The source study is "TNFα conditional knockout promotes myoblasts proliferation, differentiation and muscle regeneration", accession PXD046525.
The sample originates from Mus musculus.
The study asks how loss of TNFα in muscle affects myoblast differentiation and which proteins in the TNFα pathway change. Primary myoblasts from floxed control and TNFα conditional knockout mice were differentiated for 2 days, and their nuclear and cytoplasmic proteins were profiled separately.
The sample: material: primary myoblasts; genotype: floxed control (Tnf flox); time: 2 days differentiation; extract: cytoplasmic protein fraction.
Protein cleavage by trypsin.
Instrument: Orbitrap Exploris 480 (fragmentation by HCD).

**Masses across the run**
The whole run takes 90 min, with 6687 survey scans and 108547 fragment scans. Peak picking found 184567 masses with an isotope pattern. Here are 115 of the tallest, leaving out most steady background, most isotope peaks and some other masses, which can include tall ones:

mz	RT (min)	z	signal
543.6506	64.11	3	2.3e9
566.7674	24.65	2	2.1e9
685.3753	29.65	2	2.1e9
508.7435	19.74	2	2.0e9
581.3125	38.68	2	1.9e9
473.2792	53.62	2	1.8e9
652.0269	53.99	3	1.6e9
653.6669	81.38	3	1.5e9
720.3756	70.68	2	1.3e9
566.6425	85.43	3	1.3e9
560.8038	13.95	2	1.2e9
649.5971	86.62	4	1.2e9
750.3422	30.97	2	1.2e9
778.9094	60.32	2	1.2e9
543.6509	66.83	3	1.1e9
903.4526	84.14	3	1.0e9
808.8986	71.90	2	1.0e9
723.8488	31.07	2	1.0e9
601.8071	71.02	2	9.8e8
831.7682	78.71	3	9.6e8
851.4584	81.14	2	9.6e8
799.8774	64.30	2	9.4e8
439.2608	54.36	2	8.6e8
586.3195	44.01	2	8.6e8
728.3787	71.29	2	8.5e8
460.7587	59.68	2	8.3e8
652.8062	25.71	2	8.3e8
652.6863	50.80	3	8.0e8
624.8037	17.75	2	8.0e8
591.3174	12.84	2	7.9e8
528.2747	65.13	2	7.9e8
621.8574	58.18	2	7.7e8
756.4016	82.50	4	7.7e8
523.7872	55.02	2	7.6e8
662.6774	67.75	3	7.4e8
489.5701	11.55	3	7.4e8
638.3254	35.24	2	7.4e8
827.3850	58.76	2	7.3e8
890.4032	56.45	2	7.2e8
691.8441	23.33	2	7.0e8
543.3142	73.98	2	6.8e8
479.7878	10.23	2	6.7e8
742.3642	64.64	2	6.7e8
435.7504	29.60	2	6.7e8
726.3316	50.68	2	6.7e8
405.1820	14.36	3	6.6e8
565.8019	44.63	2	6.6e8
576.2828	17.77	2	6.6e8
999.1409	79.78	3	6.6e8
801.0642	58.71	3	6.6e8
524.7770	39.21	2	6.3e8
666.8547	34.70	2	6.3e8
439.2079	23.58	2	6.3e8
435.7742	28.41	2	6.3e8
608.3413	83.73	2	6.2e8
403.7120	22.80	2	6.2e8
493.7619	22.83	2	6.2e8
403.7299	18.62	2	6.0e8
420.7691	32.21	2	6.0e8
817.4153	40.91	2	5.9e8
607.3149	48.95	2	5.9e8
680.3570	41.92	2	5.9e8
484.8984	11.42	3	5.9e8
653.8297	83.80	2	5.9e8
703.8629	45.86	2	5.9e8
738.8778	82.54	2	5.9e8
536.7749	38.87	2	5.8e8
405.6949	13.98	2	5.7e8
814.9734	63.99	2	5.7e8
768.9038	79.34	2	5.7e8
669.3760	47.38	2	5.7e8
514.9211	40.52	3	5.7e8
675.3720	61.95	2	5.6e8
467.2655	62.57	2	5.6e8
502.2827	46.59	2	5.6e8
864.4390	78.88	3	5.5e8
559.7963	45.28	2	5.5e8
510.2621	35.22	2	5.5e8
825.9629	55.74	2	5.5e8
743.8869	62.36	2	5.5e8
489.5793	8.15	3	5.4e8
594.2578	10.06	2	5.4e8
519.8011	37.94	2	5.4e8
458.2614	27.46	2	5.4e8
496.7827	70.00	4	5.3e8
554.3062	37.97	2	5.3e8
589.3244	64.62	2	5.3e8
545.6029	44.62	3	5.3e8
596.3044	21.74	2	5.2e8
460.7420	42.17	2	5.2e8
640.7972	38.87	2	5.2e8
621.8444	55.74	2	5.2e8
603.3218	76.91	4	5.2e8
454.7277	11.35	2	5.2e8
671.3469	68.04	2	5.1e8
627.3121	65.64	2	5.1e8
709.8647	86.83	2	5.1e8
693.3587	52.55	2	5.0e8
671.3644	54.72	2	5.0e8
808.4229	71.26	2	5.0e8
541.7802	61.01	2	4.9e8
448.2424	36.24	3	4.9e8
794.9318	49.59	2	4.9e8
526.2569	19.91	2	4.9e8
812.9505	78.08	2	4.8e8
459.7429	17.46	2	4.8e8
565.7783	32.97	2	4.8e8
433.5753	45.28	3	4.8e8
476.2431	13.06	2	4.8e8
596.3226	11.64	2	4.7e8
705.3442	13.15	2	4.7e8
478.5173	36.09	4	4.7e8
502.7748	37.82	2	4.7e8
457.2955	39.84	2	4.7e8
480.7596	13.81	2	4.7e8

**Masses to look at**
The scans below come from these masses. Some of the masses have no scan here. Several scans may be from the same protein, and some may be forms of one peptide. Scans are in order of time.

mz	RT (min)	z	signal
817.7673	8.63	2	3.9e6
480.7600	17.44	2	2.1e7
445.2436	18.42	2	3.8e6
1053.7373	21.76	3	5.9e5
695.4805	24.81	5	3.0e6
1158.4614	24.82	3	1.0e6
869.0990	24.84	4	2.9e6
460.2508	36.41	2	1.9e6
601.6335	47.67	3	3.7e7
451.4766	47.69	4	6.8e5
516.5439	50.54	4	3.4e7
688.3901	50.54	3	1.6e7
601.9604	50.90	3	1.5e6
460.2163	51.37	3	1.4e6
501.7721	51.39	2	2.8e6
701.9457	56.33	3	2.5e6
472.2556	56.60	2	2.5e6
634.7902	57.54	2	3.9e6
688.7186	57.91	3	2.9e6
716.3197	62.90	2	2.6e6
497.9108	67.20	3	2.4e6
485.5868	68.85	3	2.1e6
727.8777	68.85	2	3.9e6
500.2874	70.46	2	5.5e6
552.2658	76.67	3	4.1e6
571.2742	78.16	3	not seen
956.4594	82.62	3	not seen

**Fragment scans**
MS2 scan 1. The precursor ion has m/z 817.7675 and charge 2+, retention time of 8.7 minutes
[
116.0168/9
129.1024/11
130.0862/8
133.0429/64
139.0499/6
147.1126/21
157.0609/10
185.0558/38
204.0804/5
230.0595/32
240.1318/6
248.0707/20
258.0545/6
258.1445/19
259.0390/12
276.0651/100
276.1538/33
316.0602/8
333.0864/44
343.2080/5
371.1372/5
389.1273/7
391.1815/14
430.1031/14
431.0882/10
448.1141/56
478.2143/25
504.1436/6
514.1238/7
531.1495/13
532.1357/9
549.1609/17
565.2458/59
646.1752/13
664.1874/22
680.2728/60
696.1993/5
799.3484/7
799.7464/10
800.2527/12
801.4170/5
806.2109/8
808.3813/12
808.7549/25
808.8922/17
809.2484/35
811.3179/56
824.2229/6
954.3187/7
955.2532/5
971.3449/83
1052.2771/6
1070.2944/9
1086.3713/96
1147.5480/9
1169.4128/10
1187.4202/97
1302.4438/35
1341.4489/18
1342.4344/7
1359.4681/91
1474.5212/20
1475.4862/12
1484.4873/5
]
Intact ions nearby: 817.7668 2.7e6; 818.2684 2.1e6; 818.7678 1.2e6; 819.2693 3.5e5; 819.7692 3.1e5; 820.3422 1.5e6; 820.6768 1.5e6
Explained peaks: 147.1126 = y1 | 276.1538 = y2 | 391.1815 = y3 | 478.2143 = y4 | 565.2458 = y5 | 680.2728 = y6 | 811.3179 = y7 | 971.3449 = y8 | 1086.3713 = y9 | 1187.4202 = y10 | 1302.4438 = y11 | 1359.4681 = y12 | 276.0651 = b2 | 333.0864 = b3 | 448.1141 = b4 | 549.1609 = b5 | 664.1874 = b6 | 824.2229 = b7 | 955.2532 = b8 | 1070.2944 = b9 | 129.1024 = y1-H2O | 130.0862 = y1-NH3 | 258.1445 = y2-H2O | 954.3187 = y8-NH3 | 1169.4128 = y10-H2O | 1341.4489 = y12-H2O | 1342.4344 = y12-NH3 | 258.0545 = b2-H2O | 430.1031 = b4-H2O | 531.1495 = b5-H2O | 646.1752 = b6-H2O | 806.2109 = b7-H2O | 1052.2771 = b9-H2O | 133.0429 = a1 | 248.0707 = a2 | 808.7549 = parent-H2O(2+) | 809.2484 = parent-NH3(2+) | 389.1273 = int DGDT
Candidate sequences:
- C[Carbamidomethyl]DGDTDC[Carbamidomethyl]MDSSDEK | confident
Protein: Prolow-density lipoprotein receptor-related protein 1 (Lrp1, Q91ZX7)

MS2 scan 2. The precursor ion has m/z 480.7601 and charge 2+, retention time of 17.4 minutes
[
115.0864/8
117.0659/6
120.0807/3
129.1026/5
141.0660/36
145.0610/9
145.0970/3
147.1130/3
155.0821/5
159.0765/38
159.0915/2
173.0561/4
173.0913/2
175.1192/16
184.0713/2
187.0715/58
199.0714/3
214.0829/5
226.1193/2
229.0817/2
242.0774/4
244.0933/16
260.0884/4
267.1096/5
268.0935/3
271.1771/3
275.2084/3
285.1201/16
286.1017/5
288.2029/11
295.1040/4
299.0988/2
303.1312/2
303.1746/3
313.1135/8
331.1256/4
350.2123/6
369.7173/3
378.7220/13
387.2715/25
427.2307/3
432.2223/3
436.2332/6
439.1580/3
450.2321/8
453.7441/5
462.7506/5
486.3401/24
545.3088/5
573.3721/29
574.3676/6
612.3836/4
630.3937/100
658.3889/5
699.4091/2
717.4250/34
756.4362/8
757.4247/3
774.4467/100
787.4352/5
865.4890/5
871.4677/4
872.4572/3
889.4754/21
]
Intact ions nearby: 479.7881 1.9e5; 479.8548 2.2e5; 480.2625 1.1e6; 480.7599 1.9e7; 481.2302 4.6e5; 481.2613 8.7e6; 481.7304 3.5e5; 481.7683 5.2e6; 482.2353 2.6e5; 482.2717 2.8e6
Explained peaks: 175.1192 = y1 | 288.2029 = y2 | 387.2715 = y3 | 486.3401 = y4 | 573.3721 = y5 | 630.3937 = y6 | 717.4250 = y7 | 774.4467 = y8 | 889.4754 = y9 | 187.0715 = b2 | 244.0933 = b3 | 331.1256 = b4 | 271.1771 = y2-NH3 | 612.3836 = y6-H2O | 699.4091 = y7-H2O | 350.2123 = y7-H2O(2+) | 756.4362 = y8-H2O | 757.4247 = y8-NH3 | 378.7220 = y8-H2O(2+) | 871.4677 = y9-H2O | 436.2332 = y9-H2O(2+) | 313.1135 = b4-H2O | 159.0765 = a2 | 303.1312 = a4 | 117.0659 = int GS-CO | 145.0610 = int GS | 173.0561 = int DG | 242.0774 = int DGS-H2O | 260.0884 = int DGS
Candidate sequences:
- ADGSGSVVLR | confident
Protein: Prolow-density lipoprotein receptor-related protein 1 (Lrp1, Q91ZX7)

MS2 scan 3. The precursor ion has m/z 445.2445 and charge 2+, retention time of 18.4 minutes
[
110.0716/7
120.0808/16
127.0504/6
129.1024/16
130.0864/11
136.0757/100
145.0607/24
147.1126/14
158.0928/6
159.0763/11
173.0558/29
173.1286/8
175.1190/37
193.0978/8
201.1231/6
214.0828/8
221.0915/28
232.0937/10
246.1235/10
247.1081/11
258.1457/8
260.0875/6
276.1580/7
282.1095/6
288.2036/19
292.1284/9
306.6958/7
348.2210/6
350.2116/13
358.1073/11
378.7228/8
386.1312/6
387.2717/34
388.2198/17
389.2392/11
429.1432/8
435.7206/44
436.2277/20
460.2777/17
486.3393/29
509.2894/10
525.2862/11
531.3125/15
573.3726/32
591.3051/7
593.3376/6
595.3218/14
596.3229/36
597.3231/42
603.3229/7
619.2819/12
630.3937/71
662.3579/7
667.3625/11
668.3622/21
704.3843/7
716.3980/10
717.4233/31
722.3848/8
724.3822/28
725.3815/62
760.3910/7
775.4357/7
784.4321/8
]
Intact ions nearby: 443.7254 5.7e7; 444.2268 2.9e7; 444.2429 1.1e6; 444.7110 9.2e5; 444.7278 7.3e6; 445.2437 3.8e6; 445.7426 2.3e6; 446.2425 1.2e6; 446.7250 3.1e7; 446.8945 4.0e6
Relative to scan 2, the neutral mass is about 71.03 Da lighter. Shared peaks include scan 2's y1, y2, y3, y4, y5, y6 and y7. Shifted by that mass: that scan's b3 to 173.0558 (b2 here), b4 to 260.0875 (b3 here).
Explained peaks: 175.1190 = y1 | 288.2036 = y2 | 387.2717 = y3 | 486.3393 = y4 | 573.3726 = y5 | 630.3937 = y6 | 717.4233 = y7 | 173.0558 = b2 | 260.0875 = b3 | 158.0928 = y1-NH3 | 306.6958 = y6-H2O(2+) | 350.2116 = y7-H2O(2+) | 378.7228 = y8-H2O(2+) | 386.1312 = b5-H2O | 145.0607 = a2 | 232.0937 = a3
Candidate sequences:
- DGSGSVVLR | probable
Protein: Prolow-density lipoprotein receptor-related protein 1 (Lrp1, Q91ZX7)

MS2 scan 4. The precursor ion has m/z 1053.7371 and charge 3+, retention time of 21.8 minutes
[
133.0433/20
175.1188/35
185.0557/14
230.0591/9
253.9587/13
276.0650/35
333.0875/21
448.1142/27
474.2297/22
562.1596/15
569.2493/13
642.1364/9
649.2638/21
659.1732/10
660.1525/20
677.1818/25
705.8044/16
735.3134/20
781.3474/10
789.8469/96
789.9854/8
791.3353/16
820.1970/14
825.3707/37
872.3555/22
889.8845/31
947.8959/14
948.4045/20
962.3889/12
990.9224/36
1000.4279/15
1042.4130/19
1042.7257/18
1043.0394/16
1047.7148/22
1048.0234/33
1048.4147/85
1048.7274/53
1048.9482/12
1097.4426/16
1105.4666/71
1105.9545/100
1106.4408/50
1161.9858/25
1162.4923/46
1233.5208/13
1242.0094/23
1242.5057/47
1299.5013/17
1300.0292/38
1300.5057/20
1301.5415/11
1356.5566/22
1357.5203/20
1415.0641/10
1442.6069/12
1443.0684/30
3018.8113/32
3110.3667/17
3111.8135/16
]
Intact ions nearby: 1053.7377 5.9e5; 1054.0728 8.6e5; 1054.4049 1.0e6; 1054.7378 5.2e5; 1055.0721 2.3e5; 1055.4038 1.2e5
Explained peaks: 175.1188 = y1 | 474.2297 = y4 | 735.3134 = y6 | 872.3555 = y7 | 1000.4279 = y8 | 569.2493 = y9(2+) | 649.2638 = y10(2+) | 705.8044 = y11(2+) | 789.8469 = y13(2+) | 825.3707 = y14(2+) | 889.8845 = y15(2+) | 990.9224 = y17(2+) | 1105.4666 = y19(2+) | 1161.9858 = y20(2+) | 1242.0094 = y21(2+) | 1299.5013 = y22(2+) | 1356.5566 = y23(2+) | 276.0650 = b2 | 333.0875 = b3 | 448.1142 = b4 | 562.1596 = b5 | 677.1818 = b6 | 781.3474 = y13-NH3(2+) | 1233.5208 = y21-NH3(2+) | 659.1732 = b6-H2O | 660.1525 = b6-NH3 | 820.1970 = b7-NH3 | 133.0433 = a1 | 1047.7148 = parent-H2O(3+) | 1162.4923 = y20(2+) 13C | 1242.5057 = y21(2+) 13C
Candidate sequences:
- C[Carbamidomethyl]DGDNDC[Carbamidomethyl]LDNSDEAPALC[Carbamidomethyl]HQHTC[Carbamidomethyl]PSDR | confident
Protein: Prolow-density lipoprotein receptor-related protein 1 (Lrp1, Q91ZX7)

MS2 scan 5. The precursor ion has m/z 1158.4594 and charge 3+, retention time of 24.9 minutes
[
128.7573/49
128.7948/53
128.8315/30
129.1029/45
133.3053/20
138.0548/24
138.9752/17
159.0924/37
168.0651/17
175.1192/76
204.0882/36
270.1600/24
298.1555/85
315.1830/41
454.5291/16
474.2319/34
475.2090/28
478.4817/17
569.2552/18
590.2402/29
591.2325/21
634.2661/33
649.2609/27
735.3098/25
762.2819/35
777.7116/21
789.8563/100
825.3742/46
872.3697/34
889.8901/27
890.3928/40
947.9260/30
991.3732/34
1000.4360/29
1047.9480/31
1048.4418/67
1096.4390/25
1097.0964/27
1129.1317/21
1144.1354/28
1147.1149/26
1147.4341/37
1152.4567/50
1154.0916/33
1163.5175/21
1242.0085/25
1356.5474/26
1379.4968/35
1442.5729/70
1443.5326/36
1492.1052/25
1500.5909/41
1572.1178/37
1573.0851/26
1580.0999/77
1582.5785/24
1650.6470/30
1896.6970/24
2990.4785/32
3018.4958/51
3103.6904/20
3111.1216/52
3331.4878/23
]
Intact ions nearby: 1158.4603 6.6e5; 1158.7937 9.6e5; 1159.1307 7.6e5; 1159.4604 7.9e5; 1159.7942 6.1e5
Relative to scan 4, this peptide measures about 314.17 Da heavier. Recurring here: that scan's y8, y9(2+), y10(2+), y13(2+), y14(2+), y15(2+), y21(2+) and y23(2+). Moved by the same mass: scan 4's b2 to 590.2402 (b4 here), b4 to 762.2819 (b6 here).
Explained peaks: 175.1192 = y1 | 474.2319 = y4 | 634.2661 = y5 | 735.3098 = y6 | 872.3697 = y7 | 1000.4360 = y8 | 569.2552 = y9(2+) | 649.2609 = y10(2+) | 789.8563 = y13(2+) | 825.3742 = y14(2+) | 889.8901 = y15(2+) | 1047.9480 = y18(2+) | 1242.0085 = y21(2+) | 1356.5474 = y23(2+) | 1442.5729 = y25(2+) | 1580.0999 = y27(2+) | 315.1830 = b2 | 475.2090 = b3 | 590.2402 = b4 | 762.2819 = b6 | 991.3732 = b8 | 1379.4968 = b11 | 1500.5909 = b25(2+) | 1096.4390 = y19-H2O(2+) | 298.1555 = b2-NH3 | 1152.4567 = parent-H2O(3+) | 159.0924 = imm. W | 890.3928 = y15(2+) 13C | 1048.4418 = y18(2+) 13C
Candidate sequences:
- WKC[Carbamidomethyl]DGDNDC[Carbamidomethyl]LDNSDEAPALC[Carbamidomethyl]HQHTC[Carbamidomethyl]PSDR | confident
Protein: Prolow-density lipoprotein receptor-related protein 1 (Lrp1, Q91ZX7)

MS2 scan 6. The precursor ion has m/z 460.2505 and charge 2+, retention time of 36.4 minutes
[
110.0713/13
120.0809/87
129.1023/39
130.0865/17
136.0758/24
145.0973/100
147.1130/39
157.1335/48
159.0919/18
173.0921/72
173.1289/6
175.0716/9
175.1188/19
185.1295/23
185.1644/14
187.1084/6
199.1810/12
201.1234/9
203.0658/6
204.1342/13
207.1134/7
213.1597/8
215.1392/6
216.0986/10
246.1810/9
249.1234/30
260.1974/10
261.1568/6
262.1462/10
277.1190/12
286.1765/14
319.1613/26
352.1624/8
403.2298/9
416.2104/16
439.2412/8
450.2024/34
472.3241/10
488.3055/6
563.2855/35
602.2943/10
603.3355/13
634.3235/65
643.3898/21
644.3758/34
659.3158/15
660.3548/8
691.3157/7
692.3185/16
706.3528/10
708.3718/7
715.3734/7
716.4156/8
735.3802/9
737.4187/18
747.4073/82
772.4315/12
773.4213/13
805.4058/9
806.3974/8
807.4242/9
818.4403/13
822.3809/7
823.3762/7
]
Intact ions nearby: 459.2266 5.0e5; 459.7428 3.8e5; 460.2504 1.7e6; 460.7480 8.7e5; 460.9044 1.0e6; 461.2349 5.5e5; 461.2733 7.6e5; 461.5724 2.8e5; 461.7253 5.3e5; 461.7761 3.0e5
Explained peaks: 147.1130 = y1 | 319.1613 = y3 | 450.2024 = y4 | 563.2855 = y5 | 634.3235 = y6 | 747.4073 = y7 | 818.4403 = y8 | 173.0921 = b2 | 286.1765 = b3 | 129.1023 = y1-H2O | 130.0865 = y1-NH3 | 145.0973 = a2
Candidate sequences:
- TALAIMGDK | confident
Protein: Prolow-density lipoprotein receptor-related protein 1 (Lrp1, Q91ZX7)

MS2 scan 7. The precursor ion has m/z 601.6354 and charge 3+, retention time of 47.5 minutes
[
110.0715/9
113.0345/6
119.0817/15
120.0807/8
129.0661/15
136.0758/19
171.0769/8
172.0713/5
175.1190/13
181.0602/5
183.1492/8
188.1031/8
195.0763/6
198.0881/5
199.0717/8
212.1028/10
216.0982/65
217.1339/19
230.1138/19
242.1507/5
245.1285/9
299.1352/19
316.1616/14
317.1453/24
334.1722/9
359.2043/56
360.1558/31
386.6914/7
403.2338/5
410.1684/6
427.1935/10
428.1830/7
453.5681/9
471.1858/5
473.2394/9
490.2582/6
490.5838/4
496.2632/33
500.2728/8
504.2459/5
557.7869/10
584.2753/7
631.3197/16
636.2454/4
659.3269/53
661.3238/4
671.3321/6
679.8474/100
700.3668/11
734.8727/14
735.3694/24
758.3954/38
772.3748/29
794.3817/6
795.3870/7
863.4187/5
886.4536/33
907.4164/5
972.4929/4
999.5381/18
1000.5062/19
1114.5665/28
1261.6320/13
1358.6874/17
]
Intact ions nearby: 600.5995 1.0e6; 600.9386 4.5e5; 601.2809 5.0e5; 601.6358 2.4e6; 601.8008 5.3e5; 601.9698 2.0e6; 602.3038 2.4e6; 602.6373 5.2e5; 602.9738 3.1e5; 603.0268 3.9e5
Explained peaks: 175.1190 = y1 | 359.2043 = y3 | 496.2632 = y4 | 659.3269 = y5 | 758.3954 = y6 | 886.4536 = y7 | 999.5381 = y8 | 500.2728 = y8(2+) | 1114.5665 = y9 | 557.7869 = y9(2+) | 1261.6320 = y10 | 631.3197 = y10(2+) | 1358.6874 = y11 | 679.8474 = y11(2+) | 216.0982 = b2 | 317.1453 = b3 | 671.3321 = y11-NH3(2+) | 734.8727 = y12-H2O(2+) | 735.3694 = y12-NH3(2+) | 198.0881 = b2-H2O | 199.0717 = b2-NH3 | 299.1352 = b3-H2O | 427.1935 = b4-H2O | 428.1830 = b4-NH3 | 188.1031 = a2 | 212.1028 = int TQ-H2O | 217.1339 = int PF-CO | 230.1138 = int TQ | 242.1507 = int LQ | 245.1285 = int PF | 360.1558 = int PFD | 473.2394 = int PFDL | 504.2459 = int FDLQ | 700.3668 = int PFDLQV | 110.0715 = imm. H | 120.0807 = imm. F | 136.0758 = imm. Y
Candidate sequences:
- TNTQPFDLQVYHPSR | confident
Protein: Prolow-density lipoprotein receptor-related protein 1 (Lrp1, Q91ZX7)

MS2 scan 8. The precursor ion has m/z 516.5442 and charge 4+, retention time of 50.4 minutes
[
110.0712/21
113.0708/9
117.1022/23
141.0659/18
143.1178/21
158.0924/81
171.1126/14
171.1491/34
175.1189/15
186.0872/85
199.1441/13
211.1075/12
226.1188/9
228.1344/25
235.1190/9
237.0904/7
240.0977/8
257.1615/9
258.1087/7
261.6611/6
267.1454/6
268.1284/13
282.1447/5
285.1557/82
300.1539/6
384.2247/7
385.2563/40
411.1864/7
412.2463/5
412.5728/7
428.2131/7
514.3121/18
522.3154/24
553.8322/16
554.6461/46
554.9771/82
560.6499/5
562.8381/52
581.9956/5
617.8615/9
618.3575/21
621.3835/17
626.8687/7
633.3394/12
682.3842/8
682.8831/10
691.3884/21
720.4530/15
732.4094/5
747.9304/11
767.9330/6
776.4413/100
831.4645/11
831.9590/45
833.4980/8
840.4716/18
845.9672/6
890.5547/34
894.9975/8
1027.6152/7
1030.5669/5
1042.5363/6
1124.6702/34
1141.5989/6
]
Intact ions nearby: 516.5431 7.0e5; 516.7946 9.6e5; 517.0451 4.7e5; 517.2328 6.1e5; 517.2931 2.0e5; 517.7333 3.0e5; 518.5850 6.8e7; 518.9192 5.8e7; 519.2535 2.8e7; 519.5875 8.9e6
Explained peaks: 175.1189 = y1 | 385.2563 = y3 | 522.3154 = y4 | 261.6611 = y4(2+) | 621.3835 = y5 | 720.4530 = y6 | 890.5547 = y8 | 1027.6152 = y9 | 514.3121 = y9(2+) | 1124.6702 = y10 | 562.8381 = y10(2+) | 626.8687 = y11(2+) | 691.3884 = y12(2+) | 747.9304 = y13(2+) | 776.4413 = y14(2+) | 840.4716 = y15(2+) | 560.6499 = y15(3+) | 186.0872 = b2 | 285.1557 = b3 | 384.2247 = b4 | 682.3842 = b7 | 618.3575 = y11-NH3(2+) | 767.9330 = y14-NH3(2+) | 831.4645 = y15-H2O(2+) | 831.9590 = y15-NH3(2+) | 267.1454 = b3-H2O | 268.1284 = b3-NH3 | 158.0924 = a2 | 257.1615 = a3 | 143.1178 = int AV-CO | 171.1126 = int AV | 171.1491 = int VV-CO | 199.1441 = int VV | 226.1188 = int QP | 228.1344 = int VQ | 235.1190 = int PH | 240.0977 = int EQ-H2O | 258.1087 = int EQ | 282.1447 = int GLE-H2O | 300.1539 = int GLE | 428.2131 = int QGLE | 110.0712 = imm. H
Candidate sequences:
- NAVVQGLEQPHGLVVHPLR | confident
Protein: Prolow-density lipoprotein receptor-related protein 1 (Lrp1, Q91ZX7)

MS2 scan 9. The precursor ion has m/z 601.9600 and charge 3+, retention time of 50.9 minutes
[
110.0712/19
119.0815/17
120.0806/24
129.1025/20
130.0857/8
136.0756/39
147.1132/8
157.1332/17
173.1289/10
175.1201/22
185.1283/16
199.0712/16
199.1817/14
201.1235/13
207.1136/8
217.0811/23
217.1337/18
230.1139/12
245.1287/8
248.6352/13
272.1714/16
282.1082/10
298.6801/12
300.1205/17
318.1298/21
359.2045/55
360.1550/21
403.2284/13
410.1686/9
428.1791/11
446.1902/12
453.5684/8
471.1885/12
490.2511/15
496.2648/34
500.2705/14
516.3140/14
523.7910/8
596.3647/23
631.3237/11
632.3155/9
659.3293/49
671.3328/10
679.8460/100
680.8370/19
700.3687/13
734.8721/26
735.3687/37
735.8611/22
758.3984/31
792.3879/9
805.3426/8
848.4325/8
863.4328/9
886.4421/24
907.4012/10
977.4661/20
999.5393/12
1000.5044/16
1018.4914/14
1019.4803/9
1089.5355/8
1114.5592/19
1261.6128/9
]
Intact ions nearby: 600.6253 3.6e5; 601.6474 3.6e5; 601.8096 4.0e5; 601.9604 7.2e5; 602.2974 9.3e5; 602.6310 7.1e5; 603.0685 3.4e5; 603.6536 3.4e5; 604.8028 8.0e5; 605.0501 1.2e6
Against scan 7, the neutral mass is about 0.97 Da heavier. Recurring here: scan 7's y6, y7, y8, y8(2+), y9, y10, y10(2+) and y11(2+).
Explained peaks: 175.1201 = y1 | 359.2045 = y3 | 496.2648 = y4 | 248.6352 = y4(2+) | 659.3293 = y5 | 758.3984 = y6 | 886.4421 = y7 | 999.5393 = y8 | 500.2705 = y8(2+) | 1114.5592 = y9 | 1261.6128 = y10 | 631.3237 = y10(2+) | 679.8460 = y11(2+) | 217.0811 = b2 | 318.1298 = b3 | 446.1902 = b4 | 805.3426 = b7 | 245.1287 = y2-NH3 | 671.3328 = y11-NH3(2+) | 734.8721 = y12-H2O(2+) | 735.3687 = y12-NH3(2+) | 199.0712 = b2-H2O | 300.1205 = b3-H2O | 428.1791 = b4-H2O | 230.1139 = int TQ | 360.1550 = int PFD | 700.3687 = int PFDLQV | 110.0712 = imm. H | 120.0806 = imm. F | 136.0756 = imm. Y
Candidate sequences:
- TN[Deamidated]TQPFDLQVYHPSR | confident
Protein: Prolow-density lipoprotein receptor-related protein 1 (Lrp1, Q91ZX7)

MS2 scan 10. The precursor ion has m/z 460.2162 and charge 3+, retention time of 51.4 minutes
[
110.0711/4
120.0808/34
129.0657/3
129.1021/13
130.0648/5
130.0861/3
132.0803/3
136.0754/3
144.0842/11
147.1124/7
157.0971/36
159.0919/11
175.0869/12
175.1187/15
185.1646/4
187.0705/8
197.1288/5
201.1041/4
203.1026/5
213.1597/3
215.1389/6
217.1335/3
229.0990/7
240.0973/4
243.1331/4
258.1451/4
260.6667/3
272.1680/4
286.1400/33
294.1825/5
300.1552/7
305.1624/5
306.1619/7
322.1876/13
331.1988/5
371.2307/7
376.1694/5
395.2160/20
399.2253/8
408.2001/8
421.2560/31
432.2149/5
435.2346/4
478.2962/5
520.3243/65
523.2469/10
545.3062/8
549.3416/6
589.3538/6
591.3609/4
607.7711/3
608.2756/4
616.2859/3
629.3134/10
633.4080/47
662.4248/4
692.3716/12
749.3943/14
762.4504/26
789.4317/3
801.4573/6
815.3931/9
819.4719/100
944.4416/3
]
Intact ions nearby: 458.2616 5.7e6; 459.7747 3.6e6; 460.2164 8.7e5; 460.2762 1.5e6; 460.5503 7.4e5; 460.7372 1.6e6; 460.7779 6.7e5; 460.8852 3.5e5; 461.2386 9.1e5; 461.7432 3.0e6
Explained peaks: 175.1187 = y1 | 272.1680 = y2 | 435.2346 = y3 | 629.3134 = y5 | 815.3931 = y6 | 408.2001 = y6(2+) | 944.4416 = y7 | 523.2469 = y8(2+) | 616.2859 = y9(2+) | 607.7711 = y9-NH3(2+) | 306.1619 = a2 | 110.0711 = imm. H | 120.0808 = imm. F | 136.0754 = imm. Y | 159.0919 = imm. W | 608.2756 = y9-NH3(2+) 13C
Candidate sequences:
- FWTEWGHYPR | confident
Protein: Prolow-density lipoprotein receptor-related protein 1 (Lrp1, Q91ZX7)

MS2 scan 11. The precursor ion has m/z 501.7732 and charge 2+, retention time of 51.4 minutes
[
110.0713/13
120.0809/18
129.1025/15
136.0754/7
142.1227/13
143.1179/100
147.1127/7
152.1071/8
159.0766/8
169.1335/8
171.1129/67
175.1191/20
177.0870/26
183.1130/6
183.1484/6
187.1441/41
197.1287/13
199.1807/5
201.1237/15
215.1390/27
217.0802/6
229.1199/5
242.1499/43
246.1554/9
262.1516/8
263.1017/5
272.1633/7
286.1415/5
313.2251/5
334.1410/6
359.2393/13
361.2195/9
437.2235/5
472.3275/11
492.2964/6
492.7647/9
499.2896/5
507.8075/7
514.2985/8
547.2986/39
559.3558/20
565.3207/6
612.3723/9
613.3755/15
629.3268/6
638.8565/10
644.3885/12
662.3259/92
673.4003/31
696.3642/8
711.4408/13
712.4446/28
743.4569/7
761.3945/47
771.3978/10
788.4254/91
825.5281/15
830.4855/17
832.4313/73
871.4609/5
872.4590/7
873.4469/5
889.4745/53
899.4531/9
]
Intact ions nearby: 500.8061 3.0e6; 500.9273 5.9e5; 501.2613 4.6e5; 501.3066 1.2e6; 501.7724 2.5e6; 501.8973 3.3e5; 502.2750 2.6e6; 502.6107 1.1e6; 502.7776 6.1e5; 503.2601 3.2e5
Explained peaks: 175.1191 = y1 | 262.1516 = y2 | 361.2195 = y3 | 547.2986 = y4 | 662.3259 = y5 | 761.3945 = y6 | 832.4313 = y7 | 171.1129 = b2 | 242.1499 = b3 | 143.1179 = a2 | 492.7647 = parent-H2O(2+) | 286.1415 = int AVD
Candidate sequences:
- GLAVDWVSR | confident
Protein: Prolow-density lipoprotein receptor-related protein 1 (Lrp1, Q91ZX7) (or a close relative)

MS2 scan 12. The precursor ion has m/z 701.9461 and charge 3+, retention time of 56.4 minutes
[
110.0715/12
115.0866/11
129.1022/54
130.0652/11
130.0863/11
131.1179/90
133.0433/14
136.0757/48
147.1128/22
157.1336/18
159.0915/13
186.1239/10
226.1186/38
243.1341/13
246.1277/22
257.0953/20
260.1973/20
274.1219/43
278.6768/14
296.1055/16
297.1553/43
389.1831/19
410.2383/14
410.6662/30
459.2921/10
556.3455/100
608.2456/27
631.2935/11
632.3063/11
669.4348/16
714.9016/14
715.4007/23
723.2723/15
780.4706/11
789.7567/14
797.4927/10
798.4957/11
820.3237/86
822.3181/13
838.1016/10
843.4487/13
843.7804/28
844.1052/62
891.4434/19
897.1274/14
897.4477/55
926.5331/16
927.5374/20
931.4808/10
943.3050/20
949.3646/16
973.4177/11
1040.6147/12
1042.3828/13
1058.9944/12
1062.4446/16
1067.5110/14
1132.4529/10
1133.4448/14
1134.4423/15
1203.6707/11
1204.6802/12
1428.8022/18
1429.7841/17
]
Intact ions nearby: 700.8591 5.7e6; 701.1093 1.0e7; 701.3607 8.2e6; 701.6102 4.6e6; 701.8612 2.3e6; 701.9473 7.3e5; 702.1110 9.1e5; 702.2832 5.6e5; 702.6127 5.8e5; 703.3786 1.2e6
Explained peaks: 608.2456 = y5 | 723.2723 = y6 | 820.3237 = y7 | 410.6662 = y7(2+) | 949.3646 = y8 | 1062.4446 = y9 | 943.3050 = b7 | 1042.3828 = b8 | 133.0433 = a1 | 136.0757 = imm. Y | 159.0915 = imm. W
Candidate sequences:
- C[Carbamidomethyl]SC[Carbamidomethyl]YEGWVLEPDGESC[Carbamidomethyl]R | probable
Protein: Prolow-density lipoprotein receptor-related protein 1 (Lrp1, Q91ZX7)
Probably co-isolated: LC[Carbamidomethyl]YNSNHENLKPQYLEQLPAQLK (4+, m/z 700.86): 147.1128 = y1 | 260.1973 = y2 | 274.1219 = b2 | 459.2921 = y4 | 556.3455 = y5 | 797.4927 = y7 | 926.5331 = y8 | 1132.4529 = b9

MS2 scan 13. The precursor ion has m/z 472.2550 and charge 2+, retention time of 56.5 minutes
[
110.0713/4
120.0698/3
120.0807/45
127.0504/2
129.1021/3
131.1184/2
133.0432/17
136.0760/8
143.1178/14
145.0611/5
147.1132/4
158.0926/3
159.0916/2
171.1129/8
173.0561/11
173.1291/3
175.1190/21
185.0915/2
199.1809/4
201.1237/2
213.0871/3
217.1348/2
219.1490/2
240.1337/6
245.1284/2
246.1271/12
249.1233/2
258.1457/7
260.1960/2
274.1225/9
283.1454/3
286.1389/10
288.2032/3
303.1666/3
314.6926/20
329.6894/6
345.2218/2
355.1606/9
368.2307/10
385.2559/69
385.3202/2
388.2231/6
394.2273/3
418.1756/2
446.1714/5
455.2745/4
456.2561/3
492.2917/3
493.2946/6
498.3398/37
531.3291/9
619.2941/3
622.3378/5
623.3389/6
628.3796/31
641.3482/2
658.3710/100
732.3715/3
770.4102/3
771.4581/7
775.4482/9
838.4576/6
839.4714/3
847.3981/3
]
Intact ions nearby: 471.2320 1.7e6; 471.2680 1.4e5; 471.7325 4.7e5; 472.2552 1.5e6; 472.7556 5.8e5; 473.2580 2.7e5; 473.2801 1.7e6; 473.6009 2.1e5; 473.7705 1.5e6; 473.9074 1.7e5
Explained peaks: 175.1190 = y1 | 288.2032 = y2 | 385.2559 = y3 | 498.3398 = y4 | 658.3710 = y5 | 329.6894 = y5(2+) | 771.4581 = y6 | 173.0561 = b2 | 286.1389 = b3 | 446.1714 = b4 | 158.0926 = y1-NH3 | 368.2307 = y3-NH3 | 641.3482 = y5-NH3 | 145.0611 = a2 | 258.1457 = a3 | 418.1756 = a4 | 143.1178 = int GL-CO | 171.1129 = int GL | 246.1271 = int LC[Carbamidomethyl]-CO | 274.1225 = int LC[Carbamidomethyl] | 133.0432 = imm. C(cam)
Candidate sequences:
- DGLC[Carbamidomethyl]IPLR | confident
Protein: Prolow-density lipoprotein receptor-related protein 1 (Lrp1, Q91ZX7)

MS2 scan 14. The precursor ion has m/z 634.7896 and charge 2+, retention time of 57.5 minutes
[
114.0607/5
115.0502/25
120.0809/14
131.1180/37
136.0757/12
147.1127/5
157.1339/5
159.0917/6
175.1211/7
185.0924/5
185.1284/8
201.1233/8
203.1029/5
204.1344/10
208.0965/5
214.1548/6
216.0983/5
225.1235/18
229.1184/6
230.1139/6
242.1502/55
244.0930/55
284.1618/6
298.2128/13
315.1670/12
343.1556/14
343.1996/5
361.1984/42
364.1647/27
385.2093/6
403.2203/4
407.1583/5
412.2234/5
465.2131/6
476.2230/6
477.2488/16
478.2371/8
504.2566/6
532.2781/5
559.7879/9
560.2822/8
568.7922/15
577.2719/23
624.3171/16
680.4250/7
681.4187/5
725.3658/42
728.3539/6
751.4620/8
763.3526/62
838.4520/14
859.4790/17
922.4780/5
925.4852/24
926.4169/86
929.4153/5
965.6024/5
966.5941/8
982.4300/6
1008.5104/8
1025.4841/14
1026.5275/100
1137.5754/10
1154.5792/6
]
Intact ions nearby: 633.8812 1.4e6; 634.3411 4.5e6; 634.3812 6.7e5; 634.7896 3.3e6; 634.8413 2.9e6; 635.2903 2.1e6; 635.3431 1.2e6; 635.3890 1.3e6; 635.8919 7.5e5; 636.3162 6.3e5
Explained peaks: 175.1211 = y1 | 361.1984 = y2 | 476.2230 = y3 | 577.2719 = y4 | 763.3526 = y5 | 926.4169 = y6 | 1025.4841 = y7 | 115.0502 = b2 | 244.0930 = b3 | 216.0983 = a3 | 136.0757 = imm. Y | 159.0917 = imm. W
Candidate sequences:
- GGEVYWTDWR | confident
Protein: Prolow-density lipoprotein receptor-related protein 1 (Lrp1, Q91ZX7)

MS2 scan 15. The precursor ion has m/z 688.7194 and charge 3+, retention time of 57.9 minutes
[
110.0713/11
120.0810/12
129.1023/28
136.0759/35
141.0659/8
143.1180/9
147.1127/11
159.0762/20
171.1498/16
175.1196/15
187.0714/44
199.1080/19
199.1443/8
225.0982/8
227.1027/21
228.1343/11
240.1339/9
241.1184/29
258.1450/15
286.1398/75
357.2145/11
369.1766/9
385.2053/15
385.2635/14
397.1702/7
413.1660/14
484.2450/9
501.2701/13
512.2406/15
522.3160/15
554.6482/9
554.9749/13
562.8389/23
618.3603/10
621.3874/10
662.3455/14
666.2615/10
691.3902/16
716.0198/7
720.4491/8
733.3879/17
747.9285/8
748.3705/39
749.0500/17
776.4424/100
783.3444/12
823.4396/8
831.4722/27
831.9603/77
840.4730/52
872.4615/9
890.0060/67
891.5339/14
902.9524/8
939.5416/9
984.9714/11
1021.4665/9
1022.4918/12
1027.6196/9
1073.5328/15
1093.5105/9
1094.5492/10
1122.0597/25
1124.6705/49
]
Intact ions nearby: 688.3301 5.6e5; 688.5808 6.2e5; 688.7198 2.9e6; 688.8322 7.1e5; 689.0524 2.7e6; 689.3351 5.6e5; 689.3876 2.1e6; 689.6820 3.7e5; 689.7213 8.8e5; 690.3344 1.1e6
Relative to scan 8, the neutral mass is about 0.99 Da heavier. The peaks in common include that scan's y6, y9, y10, y10(2+), y12(2+), y13(2+), y14(2+) and y15(2+). Shifted by that mass: that scan's b2 to 187.0714, b3 to 286.1398, b4 to 385.2053.
Explained peaks: 175.1196 = y1 | 522.3160 = y4 | 621.3874 = y5 | 720.4491 = y6 | 1027.6196 = y9 | 1124.6705 = y10 | 562.8389 = y10(2+) | 691.3902 = y12(2+) | 747.9285 = y13(2+) | 776.4424 = y14(2+) | 840.4730 = y15(2+) | 890.0060 = y16(2+) | 939.5416 = y17(2+) | 187.0714 = b2 | 286.1398 = b3 | 385.2053 = b4 | 618.3603 = y11-NH3(2+) | 831.4722 = y15-H2O(2+) | 831.9603 = y15-NH3(2+) | 159.0762 = a2 | 258.1450 = a3 | 357.2145 = a4 | 171.1498 = int VV-CO | 199.1443 = int VV | 228.1343 = int VQ | 110.0713 = imm. H
Candidate sequences:
- N[Deamidated]AVVQGLEQPHGLVVHPLR | confident
Protein: Prolow-density lipoprotein receptor-related protein 1 (Lrp1, Q91ZX7)

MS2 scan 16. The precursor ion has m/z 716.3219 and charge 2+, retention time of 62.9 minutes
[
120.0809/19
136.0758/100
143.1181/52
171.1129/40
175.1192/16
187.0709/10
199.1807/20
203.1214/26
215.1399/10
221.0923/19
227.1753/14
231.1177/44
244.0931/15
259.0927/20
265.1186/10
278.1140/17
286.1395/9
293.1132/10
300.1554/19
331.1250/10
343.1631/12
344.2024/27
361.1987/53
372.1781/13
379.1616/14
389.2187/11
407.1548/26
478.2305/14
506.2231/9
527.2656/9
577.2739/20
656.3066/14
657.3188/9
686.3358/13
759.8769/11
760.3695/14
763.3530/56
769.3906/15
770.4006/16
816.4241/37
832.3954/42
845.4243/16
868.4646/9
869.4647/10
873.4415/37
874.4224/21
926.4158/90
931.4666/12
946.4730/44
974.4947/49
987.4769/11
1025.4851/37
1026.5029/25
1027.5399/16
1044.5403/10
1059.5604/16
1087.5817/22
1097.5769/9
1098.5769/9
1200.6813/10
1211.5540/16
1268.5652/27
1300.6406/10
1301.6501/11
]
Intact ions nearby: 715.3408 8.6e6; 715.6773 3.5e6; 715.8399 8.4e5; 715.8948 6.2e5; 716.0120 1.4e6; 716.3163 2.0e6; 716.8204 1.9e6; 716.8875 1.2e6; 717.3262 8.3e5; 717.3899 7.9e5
Relative to scan 14, this peptide measures about 163.06 Da heavier. The peaks in common include that scan's y1, y2, y4, y5, y6 and y7. Shifted by that mass: scan 14's b2 to 278.1140 (b3 here), b3 to 407.1548 (b4 here).
Explained peaks: 175.1192 = y1 | 361.1987 = y2 | 577.2739 = y4 | 763.3530 = y5 | 926.4158 = y6 | 1025.4851 = y7 | 1211.5540 = y9 | 1268.5652 = y10 | 221.0923 = b2 | 278.1140 = b3 | 407.1548 = b4 | 506.2231 = b5 | 379.1616 = a4 | 478.2305 = a5 | 244.0931 = int GGE | 286.1395 = int GEV | 343.1631 = int GGEV | 136.0758 = imm. Y
Candidate sequences:
- YGGEVYWTDWR | confident
Protein: Prolow-density lipoprotein receptor-related protein 1 (Lrp1, Q91ZX7)

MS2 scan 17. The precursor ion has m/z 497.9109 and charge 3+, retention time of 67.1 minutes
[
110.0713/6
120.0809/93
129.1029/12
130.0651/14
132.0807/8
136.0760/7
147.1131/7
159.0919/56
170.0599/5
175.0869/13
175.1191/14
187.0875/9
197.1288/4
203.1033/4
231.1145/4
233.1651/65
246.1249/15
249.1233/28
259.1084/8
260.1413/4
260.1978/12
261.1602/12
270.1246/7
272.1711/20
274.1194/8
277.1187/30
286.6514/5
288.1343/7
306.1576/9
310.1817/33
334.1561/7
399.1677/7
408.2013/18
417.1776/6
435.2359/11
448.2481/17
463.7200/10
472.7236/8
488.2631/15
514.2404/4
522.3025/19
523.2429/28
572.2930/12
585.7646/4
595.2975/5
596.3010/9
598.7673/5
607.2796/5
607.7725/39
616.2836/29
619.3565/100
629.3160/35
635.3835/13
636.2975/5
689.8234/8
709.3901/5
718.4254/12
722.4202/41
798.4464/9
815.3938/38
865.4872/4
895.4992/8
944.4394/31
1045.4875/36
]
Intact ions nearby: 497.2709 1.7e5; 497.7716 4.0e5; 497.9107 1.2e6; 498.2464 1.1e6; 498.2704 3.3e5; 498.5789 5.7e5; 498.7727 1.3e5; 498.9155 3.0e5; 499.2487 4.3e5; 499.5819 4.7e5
Against scan 10, this peptide measures about 113.08 Da heavier. Recurring here: scan 10's y2, y3, y5, y6, y6(2+), y7, y8(2+) and y9(2+).
Explained peaks: 175.1191 = y1 | 272.1711 = y2 | 435.2359 = y3 | 572.2930 = y4 | 286.6514 = y4(2+) | 629.3160 = y5 | 815.3938 = y6 | 408.2013 = y6(2+) | 944.4394 = y7 | 472.7236 = y7(2+) | 1045.4875 = y8 | 523.2429 = y8(2+) | 616.2836 = y9(2+) | 689.8234 = y10(2+) | 261.1602 = b2 | 463.7200 = y7-H2O(2+) | 514.2404 = y8-H2O(2+) | 607.2796 = y9-H2O(2+) | 607.7725 = y9-NH3(2+) | 233.1651 = a2 | 260.1413 = int WT-CO | 270.1246 = int WT-H2O | 288.1343 = int WT | 306.1576 = int FW-CO | 334.1561 = int FW | 399.1677 = int WTE-H2O | 417.1776 = int WTE | 110.0713 = imm. H | 120.0809 = imm. F | 136.0760 = imm. Y | 159.0919 = imm. W
Candidate sequences:
- LFWTEWGHYPR | confident
Protein: Prolow-density lipoprotein receptor-related protein 1 (Lrp1, Q91ZX7)

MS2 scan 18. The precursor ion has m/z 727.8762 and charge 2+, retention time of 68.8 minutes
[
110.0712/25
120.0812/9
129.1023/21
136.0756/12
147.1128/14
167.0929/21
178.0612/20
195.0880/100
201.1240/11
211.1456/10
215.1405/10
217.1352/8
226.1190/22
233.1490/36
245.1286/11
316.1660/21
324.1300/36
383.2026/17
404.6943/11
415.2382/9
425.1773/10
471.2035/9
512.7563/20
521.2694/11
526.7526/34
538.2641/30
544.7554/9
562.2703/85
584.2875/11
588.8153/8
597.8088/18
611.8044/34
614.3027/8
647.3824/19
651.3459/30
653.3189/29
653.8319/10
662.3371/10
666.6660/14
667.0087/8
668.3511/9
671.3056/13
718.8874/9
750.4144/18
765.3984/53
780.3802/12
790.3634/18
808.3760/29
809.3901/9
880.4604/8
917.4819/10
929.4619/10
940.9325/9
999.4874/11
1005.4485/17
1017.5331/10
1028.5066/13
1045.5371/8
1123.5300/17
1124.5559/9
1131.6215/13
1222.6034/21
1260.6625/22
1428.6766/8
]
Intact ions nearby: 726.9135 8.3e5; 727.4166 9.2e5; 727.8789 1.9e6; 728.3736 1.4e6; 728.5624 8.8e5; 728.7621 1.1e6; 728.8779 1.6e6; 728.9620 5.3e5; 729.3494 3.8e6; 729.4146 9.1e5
Explained peaks: 233.1490 = y2 | 647.3824 = y6 | 1131.6215 = y10 | 1260.6625 = y11 | 195.0880 = b2 | 324.1300 = b3 | 471.2035 = b4 | 584.2875 = b5 | 671.3056 = b6 | 808.3760 = b7 | 404.6943 = b7(2+) | 526.7526 = b9(2+) | 1123.5300 = b10 | 562.2703 = b10(2+) | 1222.6034 = b11 | 611.8044 = b11(2+) | 662.3371 = b12(2+) | 215.1405 = y2-H2O | 790.3634 = b7-H2O | 653.3189 = b12-H2O(2+) | 167.0929 = a2 | 780.3802 = a7 | 201.1240 = int LS | 217.1352 = int PF-CO | 245.1286 = int PF | 316.1660 = int PFA | 110.0712 = imm. H | 120.0812 = imm. F
Candidate sequences:
- GHEFLSHPFAVTL | confident
Protein: Prolow-density lipoprotein receptor-related protein 1 (Lrp1, Q91ZX7)

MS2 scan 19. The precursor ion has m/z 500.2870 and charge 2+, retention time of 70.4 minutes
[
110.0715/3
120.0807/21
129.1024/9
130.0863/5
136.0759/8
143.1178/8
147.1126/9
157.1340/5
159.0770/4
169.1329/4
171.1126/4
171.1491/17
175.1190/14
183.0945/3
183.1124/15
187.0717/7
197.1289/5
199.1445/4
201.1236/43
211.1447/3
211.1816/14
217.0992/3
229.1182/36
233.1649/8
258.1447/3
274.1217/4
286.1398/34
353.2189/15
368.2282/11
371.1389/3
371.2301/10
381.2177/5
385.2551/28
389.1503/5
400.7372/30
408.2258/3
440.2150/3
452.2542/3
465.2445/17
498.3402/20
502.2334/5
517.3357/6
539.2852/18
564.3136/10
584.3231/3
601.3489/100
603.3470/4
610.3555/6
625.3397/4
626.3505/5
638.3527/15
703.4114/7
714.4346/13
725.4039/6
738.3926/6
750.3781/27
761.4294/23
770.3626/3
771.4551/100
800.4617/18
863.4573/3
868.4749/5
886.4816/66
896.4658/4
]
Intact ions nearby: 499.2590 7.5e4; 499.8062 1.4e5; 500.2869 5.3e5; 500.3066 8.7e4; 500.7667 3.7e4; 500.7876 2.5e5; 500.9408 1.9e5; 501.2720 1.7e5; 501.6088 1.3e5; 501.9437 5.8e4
Against scan 13, this peptide measures about 56.06 Da heavier. Shared peaks include scan 13's y1, y3 and y4. Moved by the same mass: that scan's b2 to 229.1182, b4 to 502.2334 (b5 here), y5 to 714.4346 (y6 here).
Explained peaks: 175.1190 = y1 | 385.2551 = y3 | 498.3402 = y4 | 601.3489 = y5 | 714.4346 = y6 | 771.4551 = y7 | 886.4816 = y8 | 229.1182 = b2 | 286.1398 = b3 | 502.2334 = b5 | 368.2282 = y3-NH3 | 584.3231 = y5-NH3 | 868.4749 = y8-H2O | 381.2177 = b4-H2O | 201.1236 = a2 | 258.1447 = a3 | 143.1178 = int GL-CO | 171.1126 = int GL | 211.1447 = int IP | 217.0992 = int LC | 274.1217 = int GLC | 389.1503 = int DGLC
Candidate sequences:
- LDGLCIPLR | confident
Protein: Prolow-density lipoprotein receptor-related protein 1 (Lrp1, Q91ZX7)

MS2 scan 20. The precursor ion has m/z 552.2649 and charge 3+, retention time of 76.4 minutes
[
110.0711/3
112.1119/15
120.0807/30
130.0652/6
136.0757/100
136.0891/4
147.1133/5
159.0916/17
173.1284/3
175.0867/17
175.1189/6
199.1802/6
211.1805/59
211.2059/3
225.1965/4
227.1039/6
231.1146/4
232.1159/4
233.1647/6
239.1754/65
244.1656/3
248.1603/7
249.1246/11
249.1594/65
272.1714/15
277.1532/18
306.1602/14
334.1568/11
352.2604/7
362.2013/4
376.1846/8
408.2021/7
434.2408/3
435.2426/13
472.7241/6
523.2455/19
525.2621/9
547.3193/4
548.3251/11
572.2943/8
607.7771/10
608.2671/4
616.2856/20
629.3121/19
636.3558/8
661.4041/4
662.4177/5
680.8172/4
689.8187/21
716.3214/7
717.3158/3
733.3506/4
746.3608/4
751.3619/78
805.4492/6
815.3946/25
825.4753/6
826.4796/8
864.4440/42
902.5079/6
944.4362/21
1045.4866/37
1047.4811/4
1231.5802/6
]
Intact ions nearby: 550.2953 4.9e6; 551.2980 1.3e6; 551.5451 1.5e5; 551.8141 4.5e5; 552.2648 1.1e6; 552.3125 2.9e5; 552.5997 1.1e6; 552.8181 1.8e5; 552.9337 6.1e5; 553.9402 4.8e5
Relative to scan 17, the neutral mass is about 163.06 Da heavier. The peaks in common include scan 17's y6, y6(2+), y7, y7(2+), y8, y8(2+), y9(2+) and y10(2+).
Explained peaks: 175.1189 = y1 | 272.1714 = y2 | 572.2943 = y4 | 629.3121 = y5 | 815.3946 = y6 | 408.2021 = y6(2+) | 944.4362 = y7 | 472.7241 = y7(2+) | 1045.4866 = y8 | 523.2455 = y8(2+) | 616.2856 = y9(2+) | 689.8187 = y10(2+) | 746.3608 = y11(2+) | 277.1532 = b2 | 607.7771 = y9-NH3(2+) | 680.8172 = y10-H2O(2+) | 249.1594 = a2 | 306.1602 = int FW-CO | 334.1568 = int FW | 110.0711 = imm. H | 120.0807 = imm. F | 136.0757 = imm. Y | 159.0916 = imm. W
Candidate sequences:
- YLFWTEWGHYPR | confident
Protein: Prolow-density lipoprotein receptor-related protein 1 (Lrp1, Q91ZX7)

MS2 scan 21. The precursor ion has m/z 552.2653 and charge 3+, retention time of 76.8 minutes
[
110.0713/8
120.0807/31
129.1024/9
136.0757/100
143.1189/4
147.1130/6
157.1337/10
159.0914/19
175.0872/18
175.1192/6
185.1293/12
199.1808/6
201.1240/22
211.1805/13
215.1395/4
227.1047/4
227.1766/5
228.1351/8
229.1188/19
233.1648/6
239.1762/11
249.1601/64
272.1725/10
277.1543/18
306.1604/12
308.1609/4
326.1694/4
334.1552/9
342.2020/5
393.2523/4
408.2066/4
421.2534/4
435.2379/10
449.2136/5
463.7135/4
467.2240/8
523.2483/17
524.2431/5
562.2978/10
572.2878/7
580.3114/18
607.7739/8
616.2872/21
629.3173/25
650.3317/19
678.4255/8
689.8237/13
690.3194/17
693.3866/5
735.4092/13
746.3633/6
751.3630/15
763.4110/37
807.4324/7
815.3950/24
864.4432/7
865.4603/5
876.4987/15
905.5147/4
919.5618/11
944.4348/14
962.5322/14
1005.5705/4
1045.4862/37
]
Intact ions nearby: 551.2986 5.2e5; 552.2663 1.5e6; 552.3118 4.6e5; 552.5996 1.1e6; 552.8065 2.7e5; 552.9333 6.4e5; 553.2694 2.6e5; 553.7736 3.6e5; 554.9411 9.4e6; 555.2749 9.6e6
The same precursor as scan 20 and at about the same time. Recurring here: that scan's y6, y6(2+), y7, y8, y8(2+), y9(2+), y10(2+) and y11(2+).
Explained peaks: 175.1192 = y1 | 272.1725 = y2 | 435.2379 = y3 | 572.2878 = y4 | 629.3173 = y5 | 815.3950 = y6 | 408.2066 = y6(2+) | 944.4348 = y7 | 1045.4862 = y8 | 523.2483 = y8(2+) | 616.2872 = y9(2+) | 689.8237 = y10(2+) | 746.3633 = y11(2+) | 277.1543 = b2 | 463.7135 = y7-H2O(2+) | 607.7739 = y9-NH3(2+) | 249.1601 = a2 | 306.1604 = int FW-CO | 334.1552 = int FW | 110.0713 = imm. H | 120.0807 = imm. F | 136.0757 = imm. Y | 159.0914 = imm. W | 690.3194 = y10(2+) 13C
Candidate sequences:
- YLFWTEWGHYPR | confident
Protein: Prolow-density lipoprotein receptor-related protein 1 (Lrp1, Q91ZX7)

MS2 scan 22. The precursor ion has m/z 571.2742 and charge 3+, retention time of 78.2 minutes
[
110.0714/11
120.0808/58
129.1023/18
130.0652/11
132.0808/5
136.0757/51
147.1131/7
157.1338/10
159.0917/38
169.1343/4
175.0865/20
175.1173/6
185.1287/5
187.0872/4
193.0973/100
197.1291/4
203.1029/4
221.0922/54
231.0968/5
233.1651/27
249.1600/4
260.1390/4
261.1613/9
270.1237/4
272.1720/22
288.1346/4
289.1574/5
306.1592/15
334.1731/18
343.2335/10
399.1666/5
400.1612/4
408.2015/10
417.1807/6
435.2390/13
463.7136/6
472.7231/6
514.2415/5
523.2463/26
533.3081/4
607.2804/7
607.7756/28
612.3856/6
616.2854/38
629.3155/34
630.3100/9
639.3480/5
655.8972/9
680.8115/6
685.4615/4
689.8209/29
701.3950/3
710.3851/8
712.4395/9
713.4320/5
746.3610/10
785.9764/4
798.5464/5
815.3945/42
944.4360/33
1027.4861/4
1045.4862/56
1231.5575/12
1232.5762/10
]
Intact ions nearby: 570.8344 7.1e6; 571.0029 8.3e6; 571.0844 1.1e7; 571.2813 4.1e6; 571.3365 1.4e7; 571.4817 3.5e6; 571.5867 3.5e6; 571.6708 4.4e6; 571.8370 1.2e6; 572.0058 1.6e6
Relative to scan 21, this peptide measures about 57.03 Da heavier. The peaks in common include scan 21's y6, y6(2+), y7, y8, y8(2+), y9(2+), y10(2+) and y11(2+). Shifted by that mass: that scan's b2 to 334.1731 (b3 here).
Explained peaks: 175.1173 = y1 | 272.1720 = y2 | 435.2390 = y3 | 629.3155 = y5 | 815.3945 = y6 | 408.2015 = y6(2+) | 944.4360 = y7 | 472.7231 = y7(2+) | 1045.4862 = y8 | 523.2463 = y8(2+) | 1231.5575 = y9 | 616.2854 = y9(2+) | 689.8209 = y10(2+) | 746.3610 = y11(2+) | 221.0922 = b2 | 334.1731 = b3 | 463.7136 = y7-H2O(2+) | 514.2415 = y8-H2O(2+) | 607.2804 = y9-H2O(2+) | 607.7756 = y9-NH3(2+) | 680.8115 = y10-H2O(2+) | 193.0973 = a2 | 203.1029 = int TE-CO | 231.0968 = int TE | 233.1651 = int LF-CO | 260.1390 = int WT-CO | 261.1613 = int LF | 270.1237 = int WT-H2O | 288.1346 = int WT | 110.0714 = imm. H | 120.0808 = imm. F | 136.0757 = imm. Y | 159.0917 = imm. W
Candidate sequences:
- GYLFWTEWGHYPR | confident
Protein: Prolow-density lipoprotein receptor-related protein 1 (Lrp1, Q91ZX7)

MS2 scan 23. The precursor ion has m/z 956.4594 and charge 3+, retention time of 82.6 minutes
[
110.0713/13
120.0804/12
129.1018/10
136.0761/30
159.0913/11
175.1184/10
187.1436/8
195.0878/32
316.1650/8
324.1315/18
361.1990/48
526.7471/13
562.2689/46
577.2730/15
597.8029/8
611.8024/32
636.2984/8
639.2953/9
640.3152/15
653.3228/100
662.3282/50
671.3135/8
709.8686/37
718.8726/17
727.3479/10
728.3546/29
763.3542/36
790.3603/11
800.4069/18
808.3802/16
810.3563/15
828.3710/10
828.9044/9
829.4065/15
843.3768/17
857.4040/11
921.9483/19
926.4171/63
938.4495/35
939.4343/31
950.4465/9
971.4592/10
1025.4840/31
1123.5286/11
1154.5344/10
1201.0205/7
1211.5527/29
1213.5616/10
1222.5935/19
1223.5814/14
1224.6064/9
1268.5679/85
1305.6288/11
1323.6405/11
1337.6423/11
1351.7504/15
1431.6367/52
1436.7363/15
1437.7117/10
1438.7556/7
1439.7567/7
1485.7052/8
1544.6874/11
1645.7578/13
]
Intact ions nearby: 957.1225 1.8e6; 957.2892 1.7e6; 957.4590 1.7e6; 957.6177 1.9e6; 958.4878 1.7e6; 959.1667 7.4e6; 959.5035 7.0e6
Compared with scan 18, the neutral mass is about 1412.62 Da heavier. Recurring here: that scan's b6, b7, b9(2+), b10, b10(2+), b11, b11(2+) and b12(2+). Shifted by that mass: that scan's y2 to 1645.7578 (y13 here).
Explained peaks: 175.1184 = y1 | 361.1990 = y2 | 577.2730 = y4 | 763.3542 = y5 | 926.4171 = y6 | 1025.4840 = y7 | 1154.5344 = y8 | 1211.5527 = y9 | 1268.5679 = y10 | 1431.6367 = y11 | 1544.6874 = y12 | 1645.7578 = y13 | 195.0878 = b2 | 324.1315 = b3 | 671.3135 = b6 | 808.3802 = b7 | 526.7471 = b9(2+) | 1123.5286 = b10 | 562.2689 = b10(2+) | 1222.5935 = b11 | 611.8024 = b11(2+) | 1323.6405 = b12 | 662.3282 = b12(2+) | 1436.7363 = b13 | 718.8726 = b13(2+) | 800.4069 = b14(2+) | 828.9044 = b15(2+) | 921.9483 = b17(2+) | 971.4592 = b18(2+) | 790.3603 = b7-H2O | 1305.6288 = b12-H2O | 653.3228 = b12-H2O(2+) | 709.8686 = b13-H2O(2+) | 950.4465 = parent-H2O(3+) | 316.1650 = int PFA | 110.0713 = imm. H | 120.0804 = imm. F | 136.0761 = imm. Y | 159.0913 = imm. W | 829.4065 = b15(2+) 13C
Candidate sequences:
- GHEFLSHPFAVTLYGGEVYWTDWR | confident
Protein: Prolow-density lipoprotein receptor-related protein 1 (Lrp1, Q91ZX7)

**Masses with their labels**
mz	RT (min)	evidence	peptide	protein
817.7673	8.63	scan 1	C[Carbamidomethyl]DGDTDC[Carbamidomethyl]MDSSDEK	Lrp1
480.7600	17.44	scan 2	ADGSGSVVLR	Lrp1
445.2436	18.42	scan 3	DGSGSVVLR	Lrp1
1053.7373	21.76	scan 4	C[Carbamidomethyl]DGDNDC[Carbamidomethyl]LDNSDEAPALC[Carbamidomethyl]HQHTC[Carbamidomethyl]PSDR	Lrp1
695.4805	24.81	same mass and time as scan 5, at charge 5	WKC[Carbamidomethyl]DGDNDC[Carbamidomethyl]LDNSDEAPALC[Carbamidomethyl]HQHTC[Carbamidomethyl]PSDR	Lrp1
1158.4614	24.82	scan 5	WKC[Carbamidomethyl]DGDNDC[Carbamidomethyl]LDNSDEAPALC[Carbamidomethyl]HQHTC[Carbamidomethyl]PSDR	Lrp1
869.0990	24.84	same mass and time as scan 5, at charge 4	WKC[Carbamidomethyl]DGDNDC[Carbamidomethyl]LDNSDEAPALC[Carbamidomethyl]HQHTC[Carbamidomethyl]PSDR	Lrp1
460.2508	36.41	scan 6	TALAIMGDK	Lrp1
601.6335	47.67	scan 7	TNTQPFDLQVYHPSR	Lrp1
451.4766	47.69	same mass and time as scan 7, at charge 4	TNTQPFDLQVYHPSR	Lrp1
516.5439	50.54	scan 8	NAVVQGLEQPHGLVVHPLR	Lrp1
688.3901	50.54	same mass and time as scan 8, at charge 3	NAVVQGLEQPHGLVVHPLR	Lrp1
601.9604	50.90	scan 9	TN[Deamidated]TQPFDLQVYHPSR	Lrp1
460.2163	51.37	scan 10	FWTEWGHYPR	Lrp1
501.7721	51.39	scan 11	GLAVDWVSR	Lrp1 (or a close relative)
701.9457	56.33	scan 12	C[Carbamidomethyl]SC[Carbamidomethyl]YEGWVLEPDGESC[Carbamidomethyl]R	Lrp1
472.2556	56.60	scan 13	DGLC[Carbamidomethyl]IPLR	Lrp1
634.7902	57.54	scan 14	GGEVYWTDWR	Lrp1
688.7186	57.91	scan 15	N[Deamidated]AVVQGLEQPHGLVVHPLR	Lrp1
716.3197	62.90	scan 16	YGGEVYWTDWR	Lrp1
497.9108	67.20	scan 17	LFWTEWGHYPR	Lrp1
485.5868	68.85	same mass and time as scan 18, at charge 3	GHEFLSHPFAVTL	Lrp1
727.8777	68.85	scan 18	GHEFLSHPFAVTL	Lrp1
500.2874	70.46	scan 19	LDGLCIPLR	Lrp1
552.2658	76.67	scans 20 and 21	YLFWTEWGHYPR	Lrp1
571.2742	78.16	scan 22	GYLFWTEWGHYPR	Lrp1
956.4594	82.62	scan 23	GHEFLSHPFAVTLYGGEVYWTDWR	Lrp1

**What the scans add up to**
- Scans 1, 2, 3, 4, 5, 6, 7, 8, 9, 10, 11, 12, 13, 14, 15, 16, 17, 18, 19, 20, 21, 22 and 23: 20 peptides of Prolow-density lipoprotein receptor-related protein 1 (Lrp1, Q91ZX7). These scans cover residues 872-900, 1072-1080, 1083-1096, 1247-1263, 1475-1498, 1519-1533, 1663-1671, 1696-1714, 1791-1799, 1816-1825 and 2021-2033 of its 4545 residues. 1 of the peptides could also come from a close relative.